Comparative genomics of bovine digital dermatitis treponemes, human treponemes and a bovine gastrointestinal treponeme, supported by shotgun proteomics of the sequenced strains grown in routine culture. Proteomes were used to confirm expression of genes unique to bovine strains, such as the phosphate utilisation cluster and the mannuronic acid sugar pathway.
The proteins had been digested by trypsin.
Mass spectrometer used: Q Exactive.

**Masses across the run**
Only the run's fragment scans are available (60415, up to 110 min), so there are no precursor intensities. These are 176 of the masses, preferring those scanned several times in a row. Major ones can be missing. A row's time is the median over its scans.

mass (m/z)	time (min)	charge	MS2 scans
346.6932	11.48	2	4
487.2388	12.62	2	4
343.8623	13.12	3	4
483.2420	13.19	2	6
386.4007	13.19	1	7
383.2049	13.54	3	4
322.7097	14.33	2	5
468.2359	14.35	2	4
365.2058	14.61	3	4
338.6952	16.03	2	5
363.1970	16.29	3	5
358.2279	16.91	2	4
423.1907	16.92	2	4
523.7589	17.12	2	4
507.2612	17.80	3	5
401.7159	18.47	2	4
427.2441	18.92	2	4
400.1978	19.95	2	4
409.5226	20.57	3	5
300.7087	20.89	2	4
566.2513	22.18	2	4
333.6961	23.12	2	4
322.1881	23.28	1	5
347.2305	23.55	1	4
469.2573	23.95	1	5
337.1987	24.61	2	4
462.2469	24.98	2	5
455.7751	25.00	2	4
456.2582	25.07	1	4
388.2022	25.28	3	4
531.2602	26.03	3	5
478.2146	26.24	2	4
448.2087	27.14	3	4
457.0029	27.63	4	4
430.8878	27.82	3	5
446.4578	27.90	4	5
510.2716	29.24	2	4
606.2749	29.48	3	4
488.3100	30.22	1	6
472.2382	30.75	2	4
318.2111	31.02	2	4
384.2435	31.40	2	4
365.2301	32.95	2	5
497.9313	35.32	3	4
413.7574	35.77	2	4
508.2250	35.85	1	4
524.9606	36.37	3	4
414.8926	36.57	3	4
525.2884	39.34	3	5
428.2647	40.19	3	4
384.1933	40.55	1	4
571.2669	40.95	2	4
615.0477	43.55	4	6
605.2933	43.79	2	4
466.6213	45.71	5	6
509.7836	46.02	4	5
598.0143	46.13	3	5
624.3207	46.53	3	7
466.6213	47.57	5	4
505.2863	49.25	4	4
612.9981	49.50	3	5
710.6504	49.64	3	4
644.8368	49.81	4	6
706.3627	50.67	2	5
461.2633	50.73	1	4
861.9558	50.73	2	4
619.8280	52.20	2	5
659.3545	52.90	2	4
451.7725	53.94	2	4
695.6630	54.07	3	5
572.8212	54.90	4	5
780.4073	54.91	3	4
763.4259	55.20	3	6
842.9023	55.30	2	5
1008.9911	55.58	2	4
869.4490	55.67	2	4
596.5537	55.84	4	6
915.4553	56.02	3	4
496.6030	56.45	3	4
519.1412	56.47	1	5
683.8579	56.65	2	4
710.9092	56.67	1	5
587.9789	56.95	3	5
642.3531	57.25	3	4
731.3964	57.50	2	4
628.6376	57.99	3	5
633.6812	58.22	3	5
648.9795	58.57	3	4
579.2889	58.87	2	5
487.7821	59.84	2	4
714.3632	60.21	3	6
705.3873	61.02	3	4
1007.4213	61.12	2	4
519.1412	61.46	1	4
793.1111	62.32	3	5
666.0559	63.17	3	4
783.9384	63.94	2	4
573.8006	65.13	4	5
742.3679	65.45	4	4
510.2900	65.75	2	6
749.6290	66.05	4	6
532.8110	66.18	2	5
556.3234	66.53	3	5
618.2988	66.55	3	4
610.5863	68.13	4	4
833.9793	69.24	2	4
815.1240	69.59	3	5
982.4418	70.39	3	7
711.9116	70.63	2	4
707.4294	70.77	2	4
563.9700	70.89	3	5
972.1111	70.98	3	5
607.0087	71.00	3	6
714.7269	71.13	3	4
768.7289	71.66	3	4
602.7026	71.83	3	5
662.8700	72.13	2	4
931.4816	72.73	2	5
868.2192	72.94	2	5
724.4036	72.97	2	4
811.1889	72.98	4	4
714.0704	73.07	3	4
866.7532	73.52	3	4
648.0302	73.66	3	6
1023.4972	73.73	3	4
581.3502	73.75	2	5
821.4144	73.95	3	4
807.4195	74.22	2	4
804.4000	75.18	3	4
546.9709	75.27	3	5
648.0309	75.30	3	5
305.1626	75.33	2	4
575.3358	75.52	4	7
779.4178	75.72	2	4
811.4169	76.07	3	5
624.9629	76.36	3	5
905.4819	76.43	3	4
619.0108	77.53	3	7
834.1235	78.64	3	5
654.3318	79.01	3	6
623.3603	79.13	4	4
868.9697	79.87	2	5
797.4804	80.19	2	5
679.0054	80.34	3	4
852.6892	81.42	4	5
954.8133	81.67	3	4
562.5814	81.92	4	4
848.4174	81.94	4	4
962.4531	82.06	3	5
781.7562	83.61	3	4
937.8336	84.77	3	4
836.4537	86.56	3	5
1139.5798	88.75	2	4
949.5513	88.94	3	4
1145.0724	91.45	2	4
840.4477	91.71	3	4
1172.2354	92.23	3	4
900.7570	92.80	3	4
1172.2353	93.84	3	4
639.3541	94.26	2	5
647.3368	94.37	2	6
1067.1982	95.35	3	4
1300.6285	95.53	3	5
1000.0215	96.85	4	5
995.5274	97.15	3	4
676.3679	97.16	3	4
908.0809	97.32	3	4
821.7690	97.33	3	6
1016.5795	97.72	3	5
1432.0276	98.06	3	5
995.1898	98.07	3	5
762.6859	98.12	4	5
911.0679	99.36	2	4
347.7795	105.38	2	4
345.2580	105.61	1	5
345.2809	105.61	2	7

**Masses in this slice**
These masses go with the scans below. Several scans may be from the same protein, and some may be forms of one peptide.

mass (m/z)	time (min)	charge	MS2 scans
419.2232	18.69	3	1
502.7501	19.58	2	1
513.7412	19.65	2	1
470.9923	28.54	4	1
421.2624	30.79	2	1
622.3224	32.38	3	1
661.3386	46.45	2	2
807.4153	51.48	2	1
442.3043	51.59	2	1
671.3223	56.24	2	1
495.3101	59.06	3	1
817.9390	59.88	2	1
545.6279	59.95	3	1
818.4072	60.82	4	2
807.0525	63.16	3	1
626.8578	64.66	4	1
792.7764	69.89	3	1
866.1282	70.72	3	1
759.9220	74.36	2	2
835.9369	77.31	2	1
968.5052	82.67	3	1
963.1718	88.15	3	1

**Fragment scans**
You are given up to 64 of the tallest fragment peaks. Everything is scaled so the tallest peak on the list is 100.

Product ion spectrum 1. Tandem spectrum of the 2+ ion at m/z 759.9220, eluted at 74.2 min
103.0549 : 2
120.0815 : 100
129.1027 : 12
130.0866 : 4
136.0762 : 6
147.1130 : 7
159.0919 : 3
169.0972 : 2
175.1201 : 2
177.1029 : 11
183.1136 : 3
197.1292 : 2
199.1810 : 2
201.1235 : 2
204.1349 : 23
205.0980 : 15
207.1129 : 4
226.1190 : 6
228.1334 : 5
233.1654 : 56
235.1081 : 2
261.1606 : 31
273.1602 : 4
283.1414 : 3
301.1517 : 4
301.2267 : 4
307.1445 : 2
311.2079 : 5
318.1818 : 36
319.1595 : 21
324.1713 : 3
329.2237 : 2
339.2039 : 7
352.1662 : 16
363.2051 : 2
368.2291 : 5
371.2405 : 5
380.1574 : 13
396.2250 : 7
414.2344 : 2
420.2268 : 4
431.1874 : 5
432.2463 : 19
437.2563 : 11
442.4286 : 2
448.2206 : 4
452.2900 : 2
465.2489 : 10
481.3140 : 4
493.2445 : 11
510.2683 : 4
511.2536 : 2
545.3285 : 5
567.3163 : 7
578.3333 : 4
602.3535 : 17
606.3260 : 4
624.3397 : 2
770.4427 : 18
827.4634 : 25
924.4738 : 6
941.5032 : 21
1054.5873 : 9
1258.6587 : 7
Interpretation: LFGFLNGPAGLIDGK (confidence 0.99)
From: Pyrophosphate--fructose 6-phosphate 1-phosphotransferase (pfp, A0A0B7GS32, Treponema phagedenis)
Annotated peaks: 120.0815 F immonium, 129.1027 y1-H2O, 130.0866 y1-NH3, 147.1130 y1, 169.0972 int. PA, 177.1029 int. FG-CO, 204.1349 y2, 205.0980 int. FG, 226.1190 int. GPA, 228.1334 int. LN, 233.1654 a2, 261.1606 b2, 283.1414 int. GPAG, 301.1517 y3-H2O, 318.1818 b3, 319.1595 y3, 339.2039 int. PAGL, 352.1662 int. FGF, 414.2344 y9++, 432.2463 y4, 437.2563 a4, 452.2900 int. PAGLI, 465.2489 b4, 545.3285 y5, 567.3163 int. PAGLID, 578.3333 b5, 602.3535 y6, 770.4427 y8, 827.4634 y9, 924.4738 y10-NH3, 941.5032 y10, 1054.5873 y11

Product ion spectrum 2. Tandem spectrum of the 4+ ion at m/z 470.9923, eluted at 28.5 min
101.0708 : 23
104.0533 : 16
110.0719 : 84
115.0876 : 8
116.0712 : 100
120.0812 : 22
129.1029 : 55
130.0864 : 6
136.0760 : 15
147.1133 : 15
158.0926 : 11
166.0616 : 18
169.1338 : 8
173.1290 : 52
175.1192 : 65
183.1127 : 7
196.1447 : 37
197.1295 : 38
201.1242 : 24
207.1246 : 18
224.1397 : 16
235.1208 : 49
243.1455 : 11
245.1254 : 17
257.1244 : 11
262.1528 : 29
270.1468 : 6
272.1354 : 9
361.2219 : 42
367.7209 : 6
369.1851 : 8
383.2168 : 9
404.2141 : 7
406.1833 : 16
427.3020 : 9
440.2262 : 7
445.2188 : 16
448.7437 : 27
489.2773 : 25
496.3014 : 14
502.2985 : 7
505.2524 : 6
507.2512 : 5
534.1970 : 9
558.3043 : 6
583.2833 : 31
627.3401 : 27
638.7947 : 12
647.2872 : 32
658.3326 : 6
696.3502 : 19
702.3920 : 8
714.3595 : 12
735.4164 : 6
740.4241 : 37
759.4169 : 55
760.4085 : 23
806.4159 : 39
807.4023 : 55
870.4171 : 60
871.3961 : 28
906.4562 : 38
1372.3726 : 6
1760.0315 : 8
Interpretation: QLLM[Oxidation]DRDPHGNVQVSR (confidence 0.90)
From: Pyrophosphate--fructose 6-phosphate 1-phosphotransferase (pfp, A0A0B7GS32, Treponema phagedenis)
Annotated peaks: 101.0708 a1, 104.0533 M immonium, 110.0719 H immonium, 158.0926 y1-NH3, 175.1192 y1, 224.1397 b2-H2O, 245.1254 y2-NH3, 262.1528 y2, 361.2219 y3, 406.1833 int. PHGN, 440.2262 y8-NH3++, 448.7437 y8++, 489.2773 y4, 505.2524 int. PHGNV, 638.7947 b11-NH3++, 702.3920 y6, 759.4169 y7, 870.4171 b7-H2O, 871.3961 b7-NH3
Another precursor seems to contribute: TVIMIAHR/2 at m/z 470.78, with 201.1242 b2, 383.2168 y3, 496.3014 y4, 627.3401 y5, 740.4241 y6

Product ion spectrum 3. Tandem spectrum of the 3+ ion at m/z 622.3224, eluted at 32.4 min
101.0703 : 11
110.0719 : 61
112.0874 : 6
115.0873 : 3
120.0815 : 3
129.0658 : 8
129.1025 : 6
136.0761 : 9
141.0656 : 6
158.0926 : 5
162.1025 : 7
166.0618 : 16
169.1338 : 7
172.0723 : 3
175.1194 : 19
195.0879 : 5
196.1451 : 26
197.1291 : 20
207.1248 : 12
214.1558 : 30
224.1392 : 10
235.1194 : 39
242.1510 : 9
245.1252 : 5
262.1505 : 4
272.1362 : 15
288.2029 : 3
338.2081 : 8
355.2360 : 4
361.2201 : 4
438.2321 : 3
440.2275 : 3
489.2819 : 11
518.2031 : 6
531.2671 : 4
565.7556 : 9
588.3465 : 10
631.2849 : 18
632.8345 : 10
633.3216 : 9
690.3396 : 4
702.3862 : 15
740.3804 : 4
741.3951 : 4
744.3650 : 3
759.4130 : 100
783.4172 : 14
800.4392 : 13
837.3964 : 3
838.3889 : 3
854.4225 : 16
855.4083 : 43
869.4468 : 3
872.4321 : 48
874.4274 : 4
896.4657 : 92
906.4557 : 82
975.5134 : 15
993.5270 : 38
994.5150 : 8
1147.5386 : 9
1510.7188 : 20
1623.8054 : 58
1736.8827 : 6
Against scan 2, the neutral mass is about 15.99 Da lighter. Shared peaks include scan 2's y1, y2, y3, y4, y6 and y7.
Interpretation: QLLMDRDPHGNVQVSR (confidence 0.99)
From: Pyrophosphate--fructose 6-phosphate 1-phosphotransferase (pfp, A0A0B7GS32, Treponema phagedenis)
Annotated peaks: 101.0703 a1, 110.0719 H immonium, 112.0874 R-NH3 immonium, 158.0926 y1-NH3, 172.0723 int. GN, 175.1194 y1, 195.0879 int. HG, 207.1248 int. PH-CO, 214.1558 a2, 224.1392 b2-H2O, 235.1194 int. PH, 242.1510 b2, 245.1252 y2-NH3, 262.1505 y2, 272.1362 int. DR, 338.2081 b3-NH3, 355.2360 b3, 361.2201 y3, 440.2275 y8-NH3++, 489.2819 y4, 518.2031 int. MDRD, 588.3465 y5, 632.8345 y11++, 690.3396 y12++, 702.3862 y6, 740.3804 b6-NH3, 741.3951 y7-H2O, 744.3650 b13-NH3++, 759.4130 y7, 837.3964 b15-NH3++, 854.4225 b7-H2O, 855.4083 b7-NH3, 872.4321 b7, 896.4657 y8, 975.5134 y9-H2O, 993.5270 y9, 1510.7188 y13, 1623.8054 y14, 1736.8827 y15

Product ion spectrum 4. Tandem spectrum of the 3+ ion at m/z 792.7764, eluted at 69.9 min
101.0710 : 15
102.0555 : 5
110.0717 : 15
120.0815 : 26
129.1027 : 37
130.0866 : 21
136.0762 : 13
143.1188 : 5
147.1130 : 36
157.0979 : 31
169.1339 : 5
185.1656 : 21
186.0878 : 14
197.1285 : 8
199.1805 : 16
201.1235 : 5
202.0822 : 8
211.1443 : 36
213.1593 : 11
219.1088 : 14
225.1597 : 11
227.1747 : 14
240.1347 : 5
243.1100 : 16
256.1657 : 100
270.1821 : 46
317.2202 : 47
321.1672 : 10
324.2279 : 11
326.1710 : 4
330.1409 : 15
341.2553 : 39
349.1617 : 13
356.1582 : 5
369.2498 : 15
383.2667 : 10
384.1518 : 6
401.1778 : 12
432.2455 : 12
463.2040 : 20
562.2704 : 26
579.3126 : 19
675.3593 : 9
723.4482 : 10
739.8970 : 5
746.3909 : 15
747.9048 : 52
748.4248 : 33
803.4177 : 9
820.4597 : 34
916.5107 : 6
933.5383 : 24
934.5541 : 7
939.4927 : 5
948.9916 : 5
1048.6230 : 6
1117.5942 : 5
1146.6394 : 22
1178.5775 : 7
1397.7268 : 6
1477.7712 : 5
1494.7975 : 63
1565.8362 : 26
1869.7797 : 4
Interpretation: VGVILSGGQAPGGHNVIAGLFDGLK (confidence 0.99)
From: Pyrophosphate--fructose 6-phosphate 1-phosphotransferase (pfp, A0A0B7GS32, Treponema phagedenis)
Annotated peaks: 101.0710 Q immonium, 110.0717 H immonium, 120.0815 F immonium, 129.1027 a2, 130.0866 y1-NH3, 147.1130 y1, 157.0979 b2, 185.1656 int. VI-CO, 186.0878 int. GQ, 199.1805 int. IL-CO, 201.1235 int. LS, 202.0822 int. SGG, 213.1593 int. VI, 227.1747 int. IL, 243.1100 int. GGQ, 256.1657 b3, 270.1821 int. GVI, 317.2202 y3, 330.1409 int. SGGQ, 341.2553 a4, 349.1617 int. PGGH, 369.2498 b4, 383.2667 int. GVIL, 432.2455 y4, 463.2040 int. PGGHN, 562.2704 int. PGGHNV, 579.3126 y5, 675.3593 y6-NH3, 747.9048 y15++, 803.4177 y8-NH3, 820.4597 y8, 916.5107 y9-NH3, 933.5383 y9, 939.4927 y20-NH3++, 1146.6394 y11, 1397.7268 y14, 1477.7712 y15-NH3, 1494.7975 y15, 1565.8362 y16

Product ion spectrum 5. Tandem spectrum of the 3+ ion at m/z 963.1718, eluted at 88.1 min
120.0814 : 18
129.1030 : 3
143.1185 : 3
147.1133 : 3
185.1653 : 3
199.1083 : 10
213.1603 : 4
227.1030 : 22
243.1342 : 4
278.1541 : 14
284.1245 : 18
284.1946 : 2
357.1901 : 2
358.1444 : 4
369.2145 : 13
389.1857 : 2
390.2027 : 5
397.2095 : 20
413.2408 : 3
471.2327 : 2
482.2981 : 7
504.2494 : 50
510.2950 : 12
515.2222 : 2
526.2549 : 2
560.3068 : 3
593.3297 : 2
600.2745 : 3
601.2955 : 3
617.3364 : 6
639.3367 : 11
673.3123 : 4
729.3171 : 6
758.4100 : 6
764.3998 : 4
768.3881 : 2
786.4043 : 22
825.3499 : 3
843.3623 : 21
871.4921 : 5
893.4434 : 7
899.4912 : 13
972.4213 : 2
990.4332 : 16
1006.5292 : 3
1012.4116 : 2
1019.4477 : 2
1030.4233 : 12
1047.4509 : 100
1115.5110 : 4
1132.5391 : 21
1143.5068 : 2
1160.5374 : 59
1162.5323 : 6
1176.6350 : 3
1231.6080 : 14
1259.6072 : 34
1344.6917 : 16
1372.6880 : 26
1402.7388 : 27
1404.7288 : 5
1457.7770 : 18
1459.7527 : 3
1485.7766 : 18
Interpretation: RAENEENFGIVLIPEGLIEFIPEMK (confidence 0.99)
From: Pyrophosphate--fructose 6-phosphate 1-phosphotransferase (pfp, A0A0B7GS32, Treponema phagedenis)
Annotated peaks: 120.0814 F immonium, 129.1030 y1-H2O, 147.1133 y1, 185.1653 int. IV-CO, 199.1083 int. PE-CO, 213.1603 int. IV, 227.1030 int. PE, 243.1342 int. IE, 278.1541 y2, 284.1245 int. PEG, 357.1901 b3, 358.1444 int. PEM, 389.1857 y3-H2O, 390.2027 int. IEF, 397.2095 int. IPEG, 413.2408 int. EGLI, 471.2327 b4, 504.2494 y4, 510.2950 int. PEGLI, 515.2222 b9-H2O++, 560.3068 y9++, 600.2745 b5, 617.3364 y5, 639.3367 int. PEGLIE, 729.3171 b6, 758.4100 y13++, 764.3998 y6, 825.3499 b7-H2O, 843.3623 b7, 893.4434 y7, 972.4213 b8-H2O, 990.4332 b8, 1006.5292 y8, 1030.4233 b9-NH3, 1047.4509 b9, 1132.5391 a10, 1143.5068 b10-NH3, 1160.5374 b10, 1176.6350 y10, 1231.6080 a11, 1259.6072 b11, 1344.6917 a12, 1372.6880 b12, 1402.7388 y12, 1457.7770 a13, 1485.7766 b13

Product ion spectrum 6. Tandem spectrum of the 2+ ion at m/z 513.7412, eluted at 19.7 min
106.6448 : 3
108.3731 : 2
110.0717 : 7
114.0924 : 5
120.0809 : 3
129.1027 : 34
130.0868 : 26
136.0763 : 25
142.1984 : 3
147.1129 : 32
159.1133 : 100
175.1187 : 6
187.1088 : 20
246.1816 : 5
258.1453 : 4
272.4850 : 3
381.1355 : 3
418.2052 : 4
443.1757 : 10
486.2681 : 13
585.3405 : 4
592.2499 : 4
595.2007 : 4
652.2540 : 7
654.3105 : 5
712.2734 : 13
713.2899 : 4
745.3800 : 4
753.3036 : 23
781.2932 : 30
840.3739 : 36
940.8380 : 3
Interpretation: SVADQEEVK with a sodium ion in place of a proton (+21.982 Da) (unlocalised) (confidence 0.90)
From: Pyrophosphate--fructose 6-phosphate 1-phosphotransferase (pfp, A0A0B7GS32, Treponema phagedenis)
Annotated peaks: 129.1027 y1-H2O, 130.0868 y1-NH3, 147.1129 y1, 159.1133 a2, 187.1088 b2, 246.1816 y2, 258.1453 b3, 652.2540 b6, 654.3105 y5, 753.3036 a7, 781.2932 b7, 840.3739 y7

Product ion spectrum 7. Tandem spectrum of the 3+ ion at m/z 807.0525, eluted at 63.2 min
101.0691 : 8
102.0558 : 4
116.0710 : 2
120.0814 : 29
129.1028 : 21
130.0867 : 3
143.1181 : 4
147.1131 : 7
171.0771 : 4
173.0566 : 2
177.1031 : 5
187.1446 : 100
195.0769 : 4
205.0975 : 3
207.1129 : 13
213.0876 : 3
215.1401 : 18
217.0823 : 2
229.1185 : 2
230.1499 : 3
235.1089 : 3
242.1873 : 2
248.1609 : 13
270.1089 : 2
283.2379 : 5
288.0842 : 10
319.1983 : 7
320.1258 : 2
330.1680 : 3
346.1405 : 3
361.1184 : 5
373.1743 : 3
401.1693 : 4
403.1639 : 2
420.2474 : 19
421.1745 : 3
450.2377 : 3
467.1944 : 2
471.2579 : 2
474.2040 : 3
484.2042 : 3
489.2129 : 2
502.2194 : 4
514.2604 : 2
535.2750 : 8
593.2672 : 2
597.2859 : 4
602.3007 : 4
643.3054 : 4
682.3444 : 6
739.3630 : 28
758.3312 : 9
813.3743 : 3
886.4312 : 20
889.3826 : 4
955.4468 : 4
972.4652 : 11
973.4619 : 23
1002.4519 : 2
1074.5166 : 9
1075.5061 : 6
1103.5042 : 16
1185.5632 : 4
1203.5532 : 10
Interpretation: TIDGDLKNDMIETSFGFDTATK (confidence 0.99)
From: Pyrophosphate--fructose 6-phosphate 1-phosphotransferase (pfp, A0A0B7GS32, Treponema phagedenis)
Annotated peaks: 102.0558 E immonium, 116.0710 y2-NH3++, 120.0814 F immonium, 129.1028 y1-H2O, 130.0867 y1-NH3, 147.1131 y1, 173.0566 int. DG, 177.1031 int. FG-CO, 187.1446 a2, 205.0975 int. FG, 207.1129 int. SF-CO, 215.1401 b2, 217.0823 int. DT, 229.1185 int. ID, 230.1499 y2-H2O, 235.1089 int. SF, 242.1873 int. LK, 248.1609 y2, 288.0842 int. DGD, 319.1983 y3, 320.1258 int. GFD, 330.1680 b3, 361.1184 int. NDM, 401.1693 int. IDGD, 420.2474 y4, 421.1745 int. GFDT, 467.1944 int. FGFD, 471.2579 int. DLKN, 474.2040 int. NDMI, 484.2042 b5-H2O, 489.2129 int. KNDM, 502.2194 b5, 535.2750 y5, 593.2672 y11-H2O++, 597.2859 b6-H2O, 682.3444 y6, 739.3630 y7, 886.4312 y8, 955.4468 b9-NH3, 972.4652 b9, 973.4619 y9, 1074.5166 y10, 1075.5061 a10, 1103.5042 b10, 1203.5532 y11

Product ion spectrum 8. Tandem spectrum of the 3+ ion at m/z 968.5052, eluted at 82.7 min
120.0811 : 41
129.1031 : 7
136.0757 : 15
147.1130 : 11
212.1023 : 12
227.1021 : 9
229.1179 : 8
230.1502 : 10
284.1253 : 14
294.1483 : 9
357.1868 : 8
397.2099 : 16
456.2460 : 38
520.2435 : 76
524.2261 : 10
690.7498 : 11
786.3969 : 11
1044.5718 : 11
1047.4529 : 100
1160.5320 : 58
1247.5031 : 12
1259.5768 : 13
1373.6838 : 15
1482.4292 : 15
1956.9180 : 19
Compared with scan 5, this peptide measures about 16.00 Da heavier. The peaks in common include scan 5's b3, b9, b10 and y1. Moved by the same mass: scan 5's y2 to 294.1483, y4 to 520.2435.
Interpretation: RAENEENFGIVLIPEGLIEFIPEM[Oxidation]K (confidence 0.90)
From: Pyrophosphate--fructose 6-phosphate 1-phosphotransferase (pfp, A0A0B7GS32, Treponema phagedenis)
Annotated peaks: 120.0811 F immonium, 129.1031 y1-H2O, 147.1130 y1, 212.1023 y3++, 227.1021 int. PE, 230.1502 y2-CH4SO, 284.1253 int. PEG, 294.1483 y2, 357.1868 b3, 397.2099 int. IPEG, 456.2460 y4-CH4SO, 520.2435 y4, 524.2261 b9++, 1047.4529 b9, 1160.5320 b10, 1259.5768 b11

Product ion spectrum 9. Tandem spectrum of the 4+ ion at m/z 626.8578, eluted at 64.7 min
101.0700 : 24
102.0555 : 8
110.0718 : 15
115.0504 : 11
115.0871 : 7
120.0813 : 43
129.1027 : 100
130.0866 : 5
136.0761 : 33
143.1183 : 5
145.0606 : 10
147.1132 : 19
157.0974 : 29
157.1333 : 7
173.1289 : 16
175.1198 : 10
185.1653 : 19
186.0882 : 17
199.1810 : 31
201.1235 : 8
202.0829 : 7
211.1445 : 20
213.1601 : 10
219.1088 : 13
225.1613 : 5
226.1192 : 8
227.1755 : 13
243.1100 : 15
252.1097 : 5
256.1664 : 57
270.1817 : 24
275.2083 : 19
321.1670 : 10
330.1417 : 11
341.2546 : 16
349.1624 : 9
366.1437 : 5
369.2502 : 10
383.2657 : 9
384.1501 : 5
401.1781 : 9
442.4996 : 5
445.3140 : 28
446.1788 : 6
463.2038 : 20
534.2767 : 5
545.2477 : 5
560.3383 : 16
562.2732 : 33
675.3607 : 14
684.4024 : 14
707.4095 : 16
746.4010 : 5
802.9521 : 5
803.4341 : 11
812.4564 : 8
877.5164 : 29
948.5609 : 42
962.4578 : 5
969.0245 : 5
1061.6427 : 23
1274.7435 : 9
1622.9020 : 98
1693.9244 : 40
Compared with scan 4, the neutral mass is about 128.09 Da heavier. Shared peaks include that scan's b2, b3, b4 and y1. Moved by the same mass: scan 4's y3 to 445.3140 (y4 here), y4 to 560.3383 (y5 here), y5 to 707.4095 (y6 here), y8 to 948.5609 (y9 here), y9 to 1061.6427 (y10 here).
Interpretation: VGVILSGGQAPGGHNVIAGLFDGLKK (confidence 0.99)
From: Pyrophosphate--fructose 6-phosphate 1-phosphotransferase (pfp, A0A0B7GS32, Treponema phagedenis)
Annotated peaks: 101.0700 Q immonium, 110.0718 H immonium, 115.0504 int. GG, 120.0813 F immonium, 129.1027 a2, 130.0866 y1-NH3, 145.0606 int. SG, 147.1132 y1, 157.0974 b2, 173.1289 int. LS-CO, 185.1653 int. VI-CO, 186.0882 int. GQ, 199.1810 int. IL-CO, 201.1235 int. LS, 202.0829 int. SGG, 213.1601 int. VI, 226.1192 int. APG, 227.1755 int. IL, 243.1100 int. GGQ, 252.1097 int. HN, 256.1664 b3, 270.1817 int. GVI, 275.2083 y2, 330.1417 int. SGGQ, 341.2546 a4, 349.1624 int. PGGH, 369.2502 b4, 383.2657 int. GVIL, 445.3140 y4, 463.2038 int. PGGHN, 560.3383 y5, 562.2732 int. PGGHNV, 707.4095 y6, 802.9521 y16-H2O++, 877.5164 y8, 948.5609 y9, 1061.6427 y10, 1274.7435 y12, 1622.9020 y16

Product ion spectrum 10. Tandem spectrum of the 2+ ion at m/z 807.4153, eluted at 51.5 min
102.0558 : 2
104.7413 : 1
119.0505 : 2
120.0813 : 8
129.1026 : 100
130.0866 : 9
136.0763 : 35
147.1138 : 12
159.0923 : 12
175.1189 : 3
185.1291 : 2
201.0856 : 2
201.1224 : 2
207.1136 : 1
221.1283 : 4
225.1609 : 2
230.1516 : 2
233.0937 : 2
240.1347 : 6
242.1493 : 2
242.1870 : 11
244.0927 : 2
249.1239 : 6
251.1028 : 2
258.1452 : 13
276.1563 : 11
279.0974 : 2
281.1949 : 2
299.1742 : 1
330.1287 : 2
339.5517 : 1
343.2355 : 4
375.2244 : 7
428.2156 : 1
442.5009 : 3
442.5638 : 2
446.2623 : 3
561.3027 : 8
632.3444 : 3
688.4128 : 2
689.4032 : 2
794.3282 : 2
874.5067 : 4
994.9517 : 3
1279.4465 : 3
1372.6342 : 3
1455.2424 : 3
Interpretation: LKTFAEEYAWVEK (confidence 0.99)
From: Pyrophosphate--fructose 6-phosphate 1-phosphotransferase (pfp, A0A0B7GS32, Treponema phagedenis)
Annotated peaks: 102.0558 E immonium, 120.0813 F immonium, 129.1026 y1-H2O, 130.0866 y1-NH3, 136.0763 Y immonium, 147.1138 y1, 159.0923 W immonium, 201.0856 int. AE, 221.1283 int. TF-CO, 225.1609 b2-NH3, 230.1516 int. KT, 242.1870 b2, 249.1239 int. TF, 258.1452 y2-H2O, 276.1563 y2, 330.1287 int. AEE, 343.2355 b3, 375.2244 y3, 561.3027 y4, 632.3444 y5, 1372.6342 y11

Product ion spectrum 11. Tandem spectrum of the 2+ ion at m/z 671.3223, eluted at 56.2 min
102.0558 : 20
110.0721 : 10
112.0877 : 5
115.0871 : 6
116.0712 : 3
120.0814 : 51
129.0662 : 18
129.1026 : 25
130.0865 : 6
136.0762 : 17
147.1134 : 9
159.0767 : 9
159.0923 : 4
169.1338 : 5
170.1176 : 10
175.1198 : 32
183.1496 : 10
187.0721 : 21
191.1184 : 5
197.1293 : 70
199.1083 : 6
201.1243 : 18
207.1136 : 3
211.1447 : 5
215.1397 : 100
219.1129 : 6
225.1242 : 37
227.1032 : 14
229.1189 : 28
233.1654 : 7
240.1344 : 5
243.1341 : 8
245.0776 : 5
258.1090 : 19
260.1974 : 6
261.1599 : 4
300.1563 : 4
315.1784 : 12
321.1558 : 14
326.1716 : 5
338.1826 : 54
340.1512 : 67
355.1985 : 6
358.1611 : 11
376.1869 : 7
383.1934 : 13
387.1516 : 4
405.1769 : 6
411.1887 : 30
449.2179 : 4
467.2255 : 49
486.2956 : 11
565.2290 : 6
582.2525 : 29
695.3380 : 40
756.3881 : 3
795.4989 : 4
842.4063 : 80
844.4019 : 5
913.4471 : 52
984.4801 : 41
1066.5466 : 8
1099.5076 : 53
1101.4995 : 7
Interpretation: EIDAAFIDEYR (confidence 0.99)
From: Pyrophosphate--fructose 6-phosphate 1-phosphotransferase (pfp, A0A0B7GS32, Treponema phagedenis)
Annotated peaks: 102.0558 a1, 112.0877 R-NH3 immonium, 120.0814 F immonium, 136.0762 Y immonium, 159.0767 int. DA-CO, 175.1198 y1, 187.0721 int. DA, 191.1184 int. AF-CO, 201.1243 int. ID-CO, 215.1397 a2, 219.1129 int. AF, 225.1242 b2-H2O, 229.1189 int. ID, 233.1654 int. FI-CO, 243.1341 b2, 245.0776 int. DE, 258.1090 int. DAA, 261.1599 int. FI, 300.1563 int. IDA, 321.1558 y2-NH3, 338.1826 y2, 340.1512 b3-H2O, 358.1611 b3, 376.1869 int. FID, 405.1769 int. DAAF, 411.1887 b4-H2O, 449.2179 y3-H2O, 467.2255 y3, 565.2290 y4-NH3, 582.2525 y4, 695.3380 y5, 842.4063 y6, 913.4471 y7, 984.4801 y8, 1099.5076 y9

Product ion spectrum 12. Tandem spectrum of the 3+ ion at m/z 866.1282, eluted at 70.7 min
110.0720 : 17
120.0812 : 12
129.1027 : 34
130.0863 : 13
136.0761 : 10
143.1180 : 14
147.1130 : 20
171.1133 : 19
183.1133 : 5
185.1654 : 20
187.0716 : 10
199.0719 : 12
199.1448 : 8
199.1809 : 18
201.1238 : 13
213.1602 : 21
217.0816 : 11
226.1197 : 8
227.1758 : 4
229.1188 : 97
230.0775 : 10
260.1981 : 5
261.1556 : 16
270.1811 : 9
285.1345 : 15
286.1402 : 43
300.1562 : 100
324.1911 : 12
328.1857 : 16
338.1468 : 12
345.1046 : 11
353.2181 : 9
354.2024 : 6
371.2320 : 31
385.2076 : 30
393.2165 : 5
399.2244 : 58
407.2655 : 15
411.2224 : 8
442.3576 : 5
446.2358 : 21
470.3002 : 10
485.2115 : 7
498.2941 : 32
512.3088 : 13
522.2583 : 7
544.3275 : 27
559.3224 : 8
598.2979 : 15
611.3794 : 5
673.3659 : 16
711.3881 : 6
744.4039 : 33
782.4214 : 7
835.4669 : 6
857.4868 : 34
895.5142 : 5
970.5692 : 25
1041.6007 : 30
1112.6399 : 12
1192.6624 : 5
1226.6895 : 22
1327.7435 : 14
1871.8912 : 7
Interpretation: LDAVVIIGGDDSNTNAALLAEHFIK (confidence 0.99)
From: Pyrophosphate--fructose 6-phosphate 1-phosphotransferase (pfp, A0A0B7GS32, Treponema phagedenis)
Annotated peaks: 110.0720 H immonium, 120.0812 F immonium, 129.1027 y1-H2O, 130.0863 y1-NH3, 143.1180 int. AV-CO, 147.1130 y1, 171.1133 int. AV, 185.1654 int. VI-CO, 187.0716 int. DA, 199.1448 int. VV, 199.1809 int. II-CO, 201.1238 a2, 213.1602 int. VI, 227.1758 int. II, 229.1188 b2, 230.0775 int. GGD, 260.1981 y2, 270.1811 int. AVV, 285.1345 int. HF, 286.1402 int. DAV, 300.1562 b3, 328.1857 y5-H2O++, 338.1468 int. AEH, 345.1046 int. GGDD, 371.2320 a4, 385.2076 int. DAVV, 399.2244 b4, 407.2655 y3, 470.3002 a5, 485.2115 int. AEHF, 498.2941 b5, 512.3088 y9-H2O++, 544.3275 y4, 611.3794 b6, 673.3659 y5, 744.4039 y6, 857.4868 y7, 970.5692 y8, 1041.6007 y9, 1112.6399 y10, 1226.6895 y11, 1327.7435 y12

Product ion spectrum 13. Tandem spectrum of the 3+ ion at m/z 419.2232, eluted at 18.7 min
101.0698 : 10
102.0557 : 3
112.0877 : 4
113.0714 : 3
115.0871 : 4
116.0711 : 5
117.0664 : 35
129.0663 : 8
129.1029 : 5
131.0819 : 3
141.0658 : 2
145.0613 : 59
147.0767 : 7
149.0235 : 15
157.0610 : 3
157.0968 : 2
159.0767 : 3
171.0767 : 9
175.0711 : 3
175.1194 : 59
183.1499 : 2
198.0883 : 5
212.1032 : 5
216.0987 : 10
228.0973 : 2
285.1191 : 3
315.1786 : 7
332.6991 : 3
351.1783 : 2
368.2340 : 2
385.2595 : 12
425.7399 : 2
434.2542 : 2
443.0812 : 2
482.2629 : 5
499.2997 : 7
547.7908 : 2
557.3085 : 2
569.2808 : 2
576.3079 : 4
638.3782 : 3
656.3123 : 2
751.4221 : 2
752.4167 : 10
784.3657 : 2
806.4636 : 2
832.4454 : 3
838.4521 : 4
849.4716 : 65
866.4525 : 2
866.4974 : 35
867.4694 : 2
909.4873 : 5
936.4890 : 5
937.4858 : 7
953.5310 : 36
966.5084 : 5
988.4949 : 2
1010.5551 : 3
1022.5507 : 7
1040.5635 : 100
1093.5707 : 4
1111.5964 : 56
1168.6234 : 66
Interpretation: SGASSPNRNPLR (confidence 0.99)
From: Pyrophosphate--fructose 6-phosphate 1-phosphotransferase (pfp, A0A0B7GS32, Treponema phagedenis)
Annotated peaks: 101.0698 int. GA-CO, 112.0877 R-NH3 immonium, 117.0664 a2, 129.0663 int. GA, 131.0819 int. AS-CO, 141.0658 int. AS-H2O, 145.0613 b2, 147.0767 int. SS-CO, 157.0610 int. SS-H2O, 159.0767 int. AS, 175.0711 int. SS, 175.1194 y1, 198.0883 b3-H2O, 212.1032 int. PN, 216.0987 b3, 285.1191 b4-H2O, 368.2340 y3-NH3, 385.2595 y3, 499.2997 y4, 547.7908 y10-NH3++, 638.3782 y5-NH3, 752.4167 y6-NH3, 849.4716 y7-NH3, 866.4974 y7, 953.5310 y8, 1022.5507 y9-H2O, 1040.5635 y9, 1111.5964 y10, 1168.6234 y11

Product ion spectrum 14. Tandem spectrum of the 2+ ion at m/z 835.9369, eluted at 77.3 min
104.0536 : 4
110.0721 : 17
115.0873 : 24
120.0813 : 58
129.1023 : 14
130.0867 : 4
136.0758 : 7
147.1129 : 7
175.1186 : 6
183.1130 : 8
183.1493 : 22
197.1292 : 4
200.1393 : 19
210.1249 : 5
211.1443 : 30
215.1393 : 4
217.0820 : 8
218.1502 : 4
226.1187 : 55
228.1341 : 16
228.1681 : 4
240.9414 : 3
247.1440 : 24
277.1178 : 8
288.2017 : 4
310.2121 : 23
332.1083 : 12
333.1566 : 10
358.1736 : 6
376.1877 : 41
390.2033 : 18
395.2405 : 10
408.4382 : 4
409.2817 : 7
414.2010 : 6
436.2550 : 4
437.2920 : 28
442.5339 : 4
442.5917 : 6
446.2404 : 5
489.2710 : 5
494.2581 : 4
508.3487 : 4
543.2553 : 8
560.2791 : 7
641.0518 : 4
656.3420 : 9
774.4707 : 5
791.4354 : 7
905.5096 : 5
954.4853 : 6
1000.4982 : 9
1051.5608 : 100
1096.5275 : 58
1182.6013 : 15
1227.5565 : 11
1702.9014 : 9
Interpretation: VFELMPYGEGFLLR (confidence 0.99)
From: Nucleoside kinase (FUT82_08675, A0AAE6ITP5, Treponema phagedenis)
Annotated peaks: 104.0536 M immonium, 120.0813 F immonium, 136.0758 Y immonium, 175.1186 y1, 247.1440 b2, 288.2017 y2, 358.1736 b3-H2O, 376.1877 b3, 390.2033 int. FEL, 489.2710 b4, 791.4354 y7, 954.4853 y8, 1051.5608 y9, 1182.6013 y10

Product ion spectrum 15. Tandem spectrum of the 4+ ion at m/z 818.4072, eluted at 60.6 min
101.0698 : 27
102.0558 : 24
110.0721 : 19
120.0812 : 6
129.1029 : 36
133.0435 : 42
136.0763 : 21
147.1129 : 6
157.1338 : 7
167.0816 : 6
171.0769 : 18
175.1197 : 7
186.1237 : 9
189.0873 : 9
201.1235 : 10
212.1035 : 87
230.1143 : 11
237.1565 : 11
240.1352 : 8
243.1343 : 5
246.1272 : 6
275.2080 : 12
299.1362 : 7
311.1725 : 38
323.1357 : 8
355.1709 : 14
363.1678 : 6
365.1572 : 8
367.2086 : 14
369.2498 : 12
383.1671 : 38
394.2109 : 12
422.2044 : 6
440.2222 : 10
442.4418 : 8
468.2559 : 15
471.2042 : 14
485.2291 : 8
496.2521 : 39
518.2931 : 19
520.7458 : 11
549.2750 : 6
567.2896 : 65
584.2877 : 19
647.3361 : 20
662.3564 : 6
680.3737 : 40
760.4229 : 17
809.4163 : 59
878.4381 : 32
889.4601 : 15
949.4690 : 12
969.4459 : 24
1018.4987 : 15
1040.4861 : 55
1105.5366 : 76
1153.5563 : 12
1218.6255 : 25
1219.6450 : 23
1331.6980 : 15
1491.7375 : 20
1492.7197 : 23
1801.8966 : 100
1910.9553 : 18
Interpretation: SASHIALEC[Carbamidomethyl]ALSTQPNVC[Carbamidomethyl]LISEEIENEKK (confidence 0.99)
From: Pyrophosphate--fructose 6-phosphate 1-phosphotransferase (pfp, A0A0B7GS32, Treponema phagedenis)
Annotated peaks: 101.0698 Q immonium, 102.0558 E immonium, 110.0721 H immonium, 129.1029 y1-H2O, 133.0435 C(cam) immonium, 147.1129 y1, 171.0769 int. ST-H2O, 189.0873 int. ST, 201.1235 int. LS, 212.1035 int. PN, 230.1143 int. TQ, 243.1343 int. LE, 275.2080 y2, 311.1725 int. PNV, 355.1709 a4, 365.1572 b4-H2O, 383.1671 b4, 468.2559 a5, 471.2042 int. PNVC[Carbamidomethyl], 485.2291 b9++, 496.2521 b5, 518.2931 y4, 520.7458 b10++, 549.2750 b6-H2O, 567.2896 b6, 584.2877 int. PNVC[Carbamidomethyl]L, 647.3361 y5, 662.3564 b7-H2O, 680.3737 b7, 760.4229 y6, 809.4163 b8, 889.4601 y7, 969.4459 b9, 1018.4987 y8, 1040.4861 b10, 1105.5366 y9, 1218.6255 y10, 1331.6980 y11, 1491.7375 y12, 1801.8966 y15

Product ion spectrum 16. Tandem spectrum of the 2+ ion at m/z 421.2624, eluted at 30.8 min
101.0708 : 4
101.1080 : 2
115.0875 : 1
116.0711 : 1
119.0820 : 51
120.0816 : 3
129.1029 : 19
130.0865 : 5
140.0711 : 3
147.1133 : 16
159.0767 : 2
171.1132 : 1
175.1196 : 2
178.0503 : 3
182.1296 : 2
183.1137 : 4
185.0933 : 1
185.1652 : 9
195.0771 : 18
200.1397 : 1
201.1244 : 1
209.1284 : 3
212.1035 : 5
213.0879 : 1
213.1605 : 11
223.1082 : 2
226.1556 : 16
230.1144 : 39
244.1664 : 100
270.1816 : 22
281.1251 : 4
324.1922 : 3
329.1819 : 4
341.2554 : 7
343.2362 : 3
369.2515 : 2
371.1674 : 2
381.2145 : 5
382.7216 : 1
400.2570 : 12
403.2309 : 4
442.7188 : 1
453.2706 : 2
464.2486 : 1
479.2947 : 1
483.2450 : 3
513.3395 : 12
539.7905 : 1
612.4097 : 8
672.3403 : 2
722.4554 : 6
Interpretation: TQVIGVPK (confidence 0.99)
From: Pyrophosphate--fructose 6-phosphate 1-phosphotransferase (pfp, A0A0B7GS32, Treponema phagedenis)
Annotated peaks: 101.0708 Q immonium, 101.1080 K immonium, 129.1029 y1-H2O, 130.0865 y1-NH3, 147.1133 y1, 171.1132 int. IG, 185.1652 int. VI-CO, 212.1035 b2-H2O, 213.0879 b2-NH3, 213.1605 int. VI, 226.1556 y2-H2O, 230.1144 b2, 244.1664 y2, 270.1816 int. VIG, 329.1819 b3, 343.2362 y3, 369.2515 int. VIGV, 400.2570 y4, 513.3395 y5, 612.4097 y6

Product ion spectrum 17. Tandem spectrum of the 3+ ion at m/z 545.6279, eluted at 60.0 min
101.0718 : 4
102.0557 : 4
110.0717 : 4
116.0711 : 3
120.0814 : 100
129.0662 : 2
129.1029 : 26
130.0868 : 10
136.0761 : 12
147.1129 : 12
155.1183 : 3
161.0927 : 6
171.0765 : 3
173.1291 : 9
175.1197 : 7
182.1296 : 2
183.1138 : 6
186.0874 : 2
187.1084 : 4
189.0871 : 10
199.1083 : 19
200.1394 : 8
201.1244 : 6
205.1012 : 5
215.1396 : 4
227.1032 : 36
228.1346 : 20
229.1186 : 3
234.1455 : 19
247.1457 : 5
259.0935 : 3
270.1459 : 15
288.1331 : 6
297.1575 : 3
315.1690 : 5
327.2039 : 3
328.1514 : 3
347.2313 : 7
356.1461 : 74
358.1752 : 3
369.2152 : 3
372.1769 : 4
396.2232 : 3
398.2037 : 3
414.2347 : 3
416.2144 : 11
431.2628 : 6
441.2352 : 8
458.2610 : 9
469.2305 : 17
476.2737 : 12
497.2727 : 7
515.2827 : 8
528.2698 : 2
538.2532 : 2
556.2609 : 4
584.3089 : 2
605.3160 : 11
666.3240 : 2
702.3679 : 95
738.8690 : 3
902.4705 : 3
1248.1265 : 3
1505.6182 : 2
Interpretation: TSVQVFASLPEEISK (confidence 0.99)
From: Pyrophosphate--fructose 6-phosphate 1-phosphotransferase (pfp, A0A0B7GS32, Treponema phagedenis)
Annotated peaks: 101.0718 Q immonium, 102.0557 E immonium, 120.0814 F immonium, 129.1029 y1-H2O, 130.0868 y1-NH3, 147.1129 y1, 161.0927 a2, 171.0765 b2-H2O, 173.1291 int. SL-CO, 183.1138 int. SL-H2O, 187.1084 int. SV, 189.0871 b2, 199.1083 int. PE-CO, 200.1394 int. VQ-CO, 201.1244 int. SL, 227.1032 int. PE, 228.1346 int. VQ, 234.1455 y2, 247.1457 int. VF, 259.0935 int. EE, 270.1459 b3-H2O, 297.1575 int. SVQ-H2O, 315.1690 int. SVQ, 327.2039 int. VQV, 347.2313 y3, 356.1461 int. PEE, 369.2152 int. ASLP, 372.1769 int. EEI, 398.2037 b4-H2O, 414.2347 int. SVQV, 416.2144 b4, 458.2610 y4-H2O, 469.2305 int. LPEE, 476.2737 y4, 497.2727 b5-H2O, 515.2827 b5, 556.2609 int. PEEIS, 605.3160 y5, 702.3679 y6

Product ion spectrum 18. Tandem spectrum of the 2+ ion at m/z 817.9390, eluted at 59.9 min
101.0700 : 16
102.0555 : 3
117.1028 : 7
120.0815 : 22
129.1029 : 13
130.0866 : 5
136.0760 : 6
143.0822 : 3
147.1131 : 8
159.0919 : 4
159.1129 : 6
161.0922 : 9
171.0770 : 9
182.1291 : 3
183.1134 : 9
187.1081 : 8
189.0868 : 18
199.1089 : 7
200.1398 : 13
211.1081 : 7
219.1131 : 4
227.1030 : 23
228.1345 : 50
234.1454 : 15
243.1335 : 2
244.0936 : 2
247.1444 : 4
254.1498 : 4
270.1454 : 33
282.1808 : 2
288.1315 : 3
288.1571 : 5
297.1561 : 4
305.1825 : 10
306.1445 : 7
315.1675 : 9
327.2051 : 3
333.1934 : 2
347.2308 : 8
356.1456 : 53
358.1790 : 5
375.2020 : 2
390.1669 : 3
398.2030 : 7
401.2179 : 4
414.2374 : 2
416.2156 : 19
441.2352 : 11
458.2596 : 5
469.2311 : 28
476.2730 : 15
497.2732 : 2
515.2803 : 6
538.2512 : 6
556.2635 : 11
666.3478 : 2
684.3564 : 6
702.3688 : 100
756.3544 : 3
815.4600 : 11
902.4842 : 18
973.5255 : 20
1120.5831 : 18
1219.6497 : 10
The same neutral mass as scan 17, at another charge and at about the same time. The peaks in common include scan 17's b2, b4, b5, y1, y2, y3, y4 and y6.
Interpretation: TSVQVFASLPEEISK (confidence 0.99)
From: Pyrophosphate--fructose 6-phosphate 1-phosphotransferase (pfp, A0A0B7GS32, Treponema phagedenis)
Annotated peaks: 101.0700 Q immonium, 102.0555 E immonium, 120.0815 F immonium, 129.1029 y1-H2O, 130.0866 y1-NH3, 147.1131 y1, 159.1129 int. SV-CO, 161.0922 a2, 171.0770 b2-H2O, 187.1081 int. SV, 189.0868 b2, 199.1089 int. PE-CO, 200.1398 int. VQ-CO, 219.1131 int. FA, 227.1030 int. PE, 228.1345 int. VQ, 234.1454 y2, 243.1335 int. EI, 247.1444 int. VF, 270.1454 b3-H2O, 288.1571 b3, 297.1561 int. SVQ-H2O, 306.1445 int. FAS, 315.1675 int. SVQ, 327.2051 int. VQV, 347.2308 y3, 356.1456 int. PEE, 375.2020 int. QVF, 398.2030 b4-H2O, 414.2374 int. SVQV, 416.2156 b4, 458.2596 y4-H2O, 469.2311 int. LPEE, 476.2730 y4, 497.2732 b5-H2O, 515.2803 b5, 556.2635 int. PEEIS, 684.3564 y6-H2O, 702.3688 y6, 815.4600 y7, 902.4842 y8, 973.5255 y9, 1120.5831 y10, 1219.6497 y11

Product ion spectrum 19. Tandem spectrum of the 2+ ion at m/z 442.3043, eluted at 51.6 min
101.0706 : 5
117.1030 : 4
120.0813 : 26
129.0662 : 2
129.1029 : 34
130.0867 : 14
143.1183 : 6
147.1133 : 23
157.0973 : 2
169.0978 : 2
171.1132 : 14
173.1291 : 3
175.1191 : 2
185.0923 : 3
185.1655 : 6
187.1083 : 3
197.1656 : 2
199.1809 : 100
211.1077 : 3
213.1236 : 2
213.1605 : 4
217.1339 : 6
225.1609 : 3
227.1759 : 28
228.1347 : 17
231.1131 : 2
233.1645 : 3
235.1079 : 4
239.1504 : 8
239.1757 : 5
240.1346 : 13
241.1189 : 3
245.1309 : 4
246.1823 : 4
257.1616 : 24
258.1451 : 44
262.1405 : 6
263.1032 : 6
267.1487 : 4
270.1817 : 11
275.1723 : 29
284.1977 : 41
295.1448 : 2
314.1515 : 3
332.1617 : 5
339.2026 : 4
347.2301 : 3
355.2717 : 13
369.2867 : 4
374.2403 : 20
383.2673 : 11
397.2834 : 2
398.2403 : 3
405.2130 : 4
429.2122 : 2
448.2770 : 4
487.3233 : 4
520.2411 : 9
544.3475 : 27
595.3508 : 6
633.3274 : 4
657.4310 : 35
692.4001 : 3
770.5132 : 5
Interpretation: LLLGLVQK (confidence 0.99)
From: Pyrophosphate--fructose 6-phosphate 1-phosphotransferase (pfp, A0A0B7GS32, Treponema phagedenis)
Annotated peaks: 101.0706 Q immonium, 129.1029 y1-H2O, 130.0867 y1-NH3, 143.1183 int. LG-CO, 147.1133 y1, 171.1132 int. LG, 185.1655 int. LV-CO, 199.1809 a2, 213.1605 int. LV, 227.1759 b2, 228.1347 int. VQ, 257.1616 y2-H2O, 258.1451 y2-NH3, 270.1817 int. GLV, 275.1723 y2, 284.1977 int. LLG, 369.2867 a4, 374.2403 y3, 383.2673 int. LGLV, 397.2834 b4, 398.2403 int. GLVQ, 487.3233 y4, 544.3475 y5, 657.4310 y6, 770.5132 y7
Another precursor seems to contribute: KEFDLPFTTVK/3 at m/z 442.25, with 246.1823 y2, 347.2301 y3, 405.2130 b3, 448.2770 y4, 520.2411 b4, 595.3508 y5, 633.3274 b5, 692.4001 y6

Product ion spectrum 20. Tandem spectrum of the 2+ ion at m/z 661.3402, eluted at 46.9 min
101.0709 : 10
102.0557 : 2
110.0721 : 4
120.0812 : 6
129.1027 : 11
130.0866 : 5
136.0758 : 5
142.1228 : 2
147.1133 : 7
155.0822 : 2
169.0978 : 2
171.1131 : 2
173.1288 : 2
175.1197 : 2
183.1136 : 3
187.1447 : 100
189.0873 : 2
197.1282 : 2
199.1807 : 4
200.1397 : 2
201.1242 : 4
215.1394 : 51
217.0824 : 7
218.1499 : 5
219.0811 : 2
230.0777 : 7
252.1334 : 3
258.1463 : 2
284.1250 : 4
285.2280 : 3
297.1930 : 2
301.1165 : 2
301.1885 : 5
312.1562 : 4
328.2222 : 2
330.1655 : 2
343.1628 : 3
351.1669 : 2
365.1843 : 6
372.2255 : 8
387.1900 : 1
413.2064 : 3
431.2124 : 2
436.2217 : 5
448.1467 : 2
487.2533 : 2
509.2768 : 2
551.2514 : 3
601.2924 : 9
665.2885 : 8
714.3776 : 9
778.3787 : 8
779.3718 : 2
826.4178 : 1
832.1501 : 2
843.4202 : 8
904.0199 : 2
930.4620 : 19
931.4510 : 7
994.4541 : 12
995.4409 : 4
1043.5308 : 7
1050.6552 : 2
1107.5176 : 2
Interpretation: TLISELNDAM[Oxidation]AK (confidence 0.99)
From: Pyrophosphate--fructose 6-phosphate 1-phosphotransferase (pfp, A0A0B7GS32, Treponema phagedenis)
Annotated peaks: 102.0557 E immonium, 129.1027 y1-H2O, 130.0866 y1-NH3, 147.1133 y1, 187.1447 a2, 189.0873 int. SE-CO, 197.1282 b2-H2O, 200.1397 y2-H2O, 201.1242 y2-NH3, 215.1394 b2, 217.0824 int. SE, 218.1499 y2, 219.0811 int. AM[Oxidation], 230.0777 int. ND, 301.1165 int. NDA, 301.1885 y3-CH4SO, 312.1562 int. ISE-H2O, 328.2222 b3, 330.1655 int. ISE, 343.1628 int. LND, 365.1843 y3, 372.2255 y4-CH4SO, 436.2217 y4, 448.1467 int. NDAM[Oxidation], 487.2533 y5-CH4SO, 551.2514 y5, 601.2924 y6-CH4SO, 665.2885 y6, 714.3776 y7-CH4SO, 778.3787 y7, 843.4202 y8-CH4SO, 994.4541 y9, 1043.5308 y10-CH4SO, 1107.5176 y10

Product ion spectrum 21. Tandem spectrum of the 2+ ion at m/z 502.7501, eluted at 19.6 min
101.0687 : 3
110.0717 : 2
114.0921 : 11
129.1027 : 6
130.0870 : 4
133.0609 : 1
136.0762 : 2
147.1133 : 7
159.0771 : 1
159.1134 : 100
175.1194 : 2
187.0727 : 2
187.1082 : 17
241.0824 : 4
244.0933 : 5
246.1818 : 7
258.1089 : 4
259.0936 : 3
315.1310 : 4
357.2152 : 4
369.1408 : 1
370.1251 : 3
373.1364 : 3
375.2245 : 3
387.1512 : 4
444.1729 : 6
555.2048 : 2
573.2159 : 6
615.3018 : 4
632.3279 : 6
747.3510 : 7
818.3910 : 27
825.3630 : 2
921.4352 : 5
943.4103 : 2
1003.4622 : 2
Compared with scan 6, the neutral mass is about 21.98 Da lighter. Recurring here: scan 6's b2, y1 and y2. Shifted by that mass: that scan's y5 to 632.3279, y7 to 818.3910.
Interpretation: SVADQEEVK (confidence 0.99)
From: Pyrophosphate--fructose 6-phosphate 1-phosphotransferase (pfp, A0A0B7GS32, Treponema phagedenis)
Annotated peaks: 129.1027 y1-H2O, 130.0870 y1-NH3, 147.1133 y1, 159.0771 int. AD-CO, 159.1134 a2, 187.0727 int. AD, 187.1082 b2, 241.0824 int. EE-H2O, 244.0933 int. DQ, 246.1818 y2, 258.1089 int. QE, 259.0936 int. EE, 315.1310 int. ADQ, 357.2152 y3-H2O, 369.1408 int. QEE-H2O, 373.1364 int. DQE, 375.2245 y3, 387.1512 int. QEE, 444.1729 int. ADQE, 615.3018 y5-NH3, 632.3279 y5, 747.3510 y6, 818.3910 y7

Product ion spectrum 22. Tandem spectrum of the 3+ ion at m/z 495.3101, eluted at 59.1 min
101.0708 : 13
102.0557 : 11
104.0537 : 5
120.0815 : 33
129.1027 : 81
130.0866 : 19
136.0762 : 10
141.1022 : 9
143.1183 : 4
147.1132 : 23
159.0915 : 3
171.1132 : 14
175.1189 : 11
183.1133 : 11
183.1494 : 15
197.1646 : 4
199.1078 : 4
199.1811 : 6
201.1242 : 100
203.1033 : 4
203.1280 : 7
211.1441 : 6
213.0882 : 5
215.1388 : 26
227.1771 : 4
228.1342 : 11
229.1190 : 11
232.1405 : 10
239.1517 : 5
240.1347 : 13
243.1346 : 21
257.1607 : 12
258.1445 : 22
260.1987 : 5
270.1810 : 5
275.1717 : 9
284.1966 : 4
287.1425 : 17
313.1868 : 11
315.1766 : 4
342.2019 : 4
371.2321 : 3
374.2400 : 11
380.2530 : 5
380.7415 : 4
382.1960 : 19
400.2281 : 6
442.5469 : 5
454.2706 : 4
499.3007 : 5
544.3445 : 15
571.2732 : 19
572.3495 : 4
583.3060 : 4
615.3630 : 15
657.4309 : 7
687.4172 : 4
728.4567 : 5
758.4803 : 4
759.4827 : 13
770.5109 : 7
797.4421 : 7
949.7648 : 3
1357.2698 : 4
Compared with scan 19, the neutral mass is about 600.31 Da heavier. The peaks in common include scan 19's y1, y2, y3, y5, y6 and y7.
Interpretation: IETEKLLLGLVQK (confidence 0.99)
From: Pyrophosphate--fructose 6-phosphate 1-phosphotransferase (pfp, A0A0B7GS32, Treponema phagedenis)
Annotated peaks: 101.0708 Q immonium, 102.0557 E immonium, 129.1027 y1-H2O, 130.0866 y1-NH3, 147.1132 y1, 215.1388 a2, 243.1346 b2, 257.1607 y2-H2O, 258.1445 y2-NH3, 270.1810 int. GLV, 275.1717 y2, 284.1966 int. LLG, 371.2321 int. EKL, 374.2400 y3, 499.3007 b9++, 544.3445 y5, 583.3060 b5-H2O, 657.4309 y6, 770.5109 y7

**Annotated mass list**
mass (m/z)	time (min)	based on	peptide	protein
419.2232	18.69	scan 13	SGASSPNRNPLR	pfp
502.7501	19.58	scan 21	SVADQEEVK	pfp
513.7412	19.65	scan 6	SVADQEEVK plus a sodium ion in place of a proton (+21.982 Da), site not determined	pfp
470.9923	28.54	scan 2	QLLM[Oxidation]DRDPHGNVQVSR	pfp
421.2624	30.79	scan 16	TQVIGVPK	pfp
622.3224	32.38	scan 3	QLLMDRDPHGNVQVSR	pfp
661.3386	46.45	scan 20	TLISELNDAM[Oxidation]AK	pfp
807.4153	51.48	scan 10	LKTFAEEYAWVEK	pfp
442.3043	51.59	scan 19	LLLGLVQK	pfp
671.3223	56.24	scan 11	EIDAAFIDEYR	pfp
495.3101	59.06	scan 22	IETEKLLLGLVQK	pfp
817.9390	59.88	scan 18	TSVQVFASLPEEISK	pfp
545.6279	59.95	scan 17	TSVQVFASLPEEISK	pfp
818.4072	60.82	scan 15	SASHIALEC[Carbamidomethyl]ALSTQPNVC[Carbamidomethyl]LISEEIENEKK	pfp
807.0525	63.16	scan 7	TIDGDLKNDMIETSFGFDTATK	pfp
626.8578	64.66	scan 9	VGVILSGGQAPGGHNVIAGLFDGLKK	pfp
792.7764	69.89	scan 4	VGVILSGGQAPGGHNVIAGLFDGLK	pfp
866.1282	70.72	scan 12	LDAVVIIGGDDSNTNAALLAEHFIK	pfp
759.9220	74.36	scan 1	LFGFLNGPAGLIDGK	pfp
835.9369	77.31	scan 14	VFELMPYGEGFLLR	Nucleoside kinase (A0AAE6ITP5)
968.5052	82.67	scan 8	RAENEENFGIVLIPEGLIEFIPEM[Oxidation]K	pfp
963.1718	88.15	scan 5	RAENEENFGIVLIPEGLIEFIPEMK	pfp

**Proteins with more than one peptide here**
- Scans 1, 2, 3, 4, 5, 6, 7, 8, 9, 10, 11, 12, 13, 15, 16, 17, 18, 19, 20, 21 and 22: 17 peptides of Pyrophosphate--fructose 6-phosphate 1-phosphotransferase (pfp, A0A0B7GS32, Treponema phagedenis). These scans cover residues 38-46, 62-99, 106-120, 123-133, 166-190, 195-224, 253-281, 297-333, 341-353 and 358-401 of its 555 residues.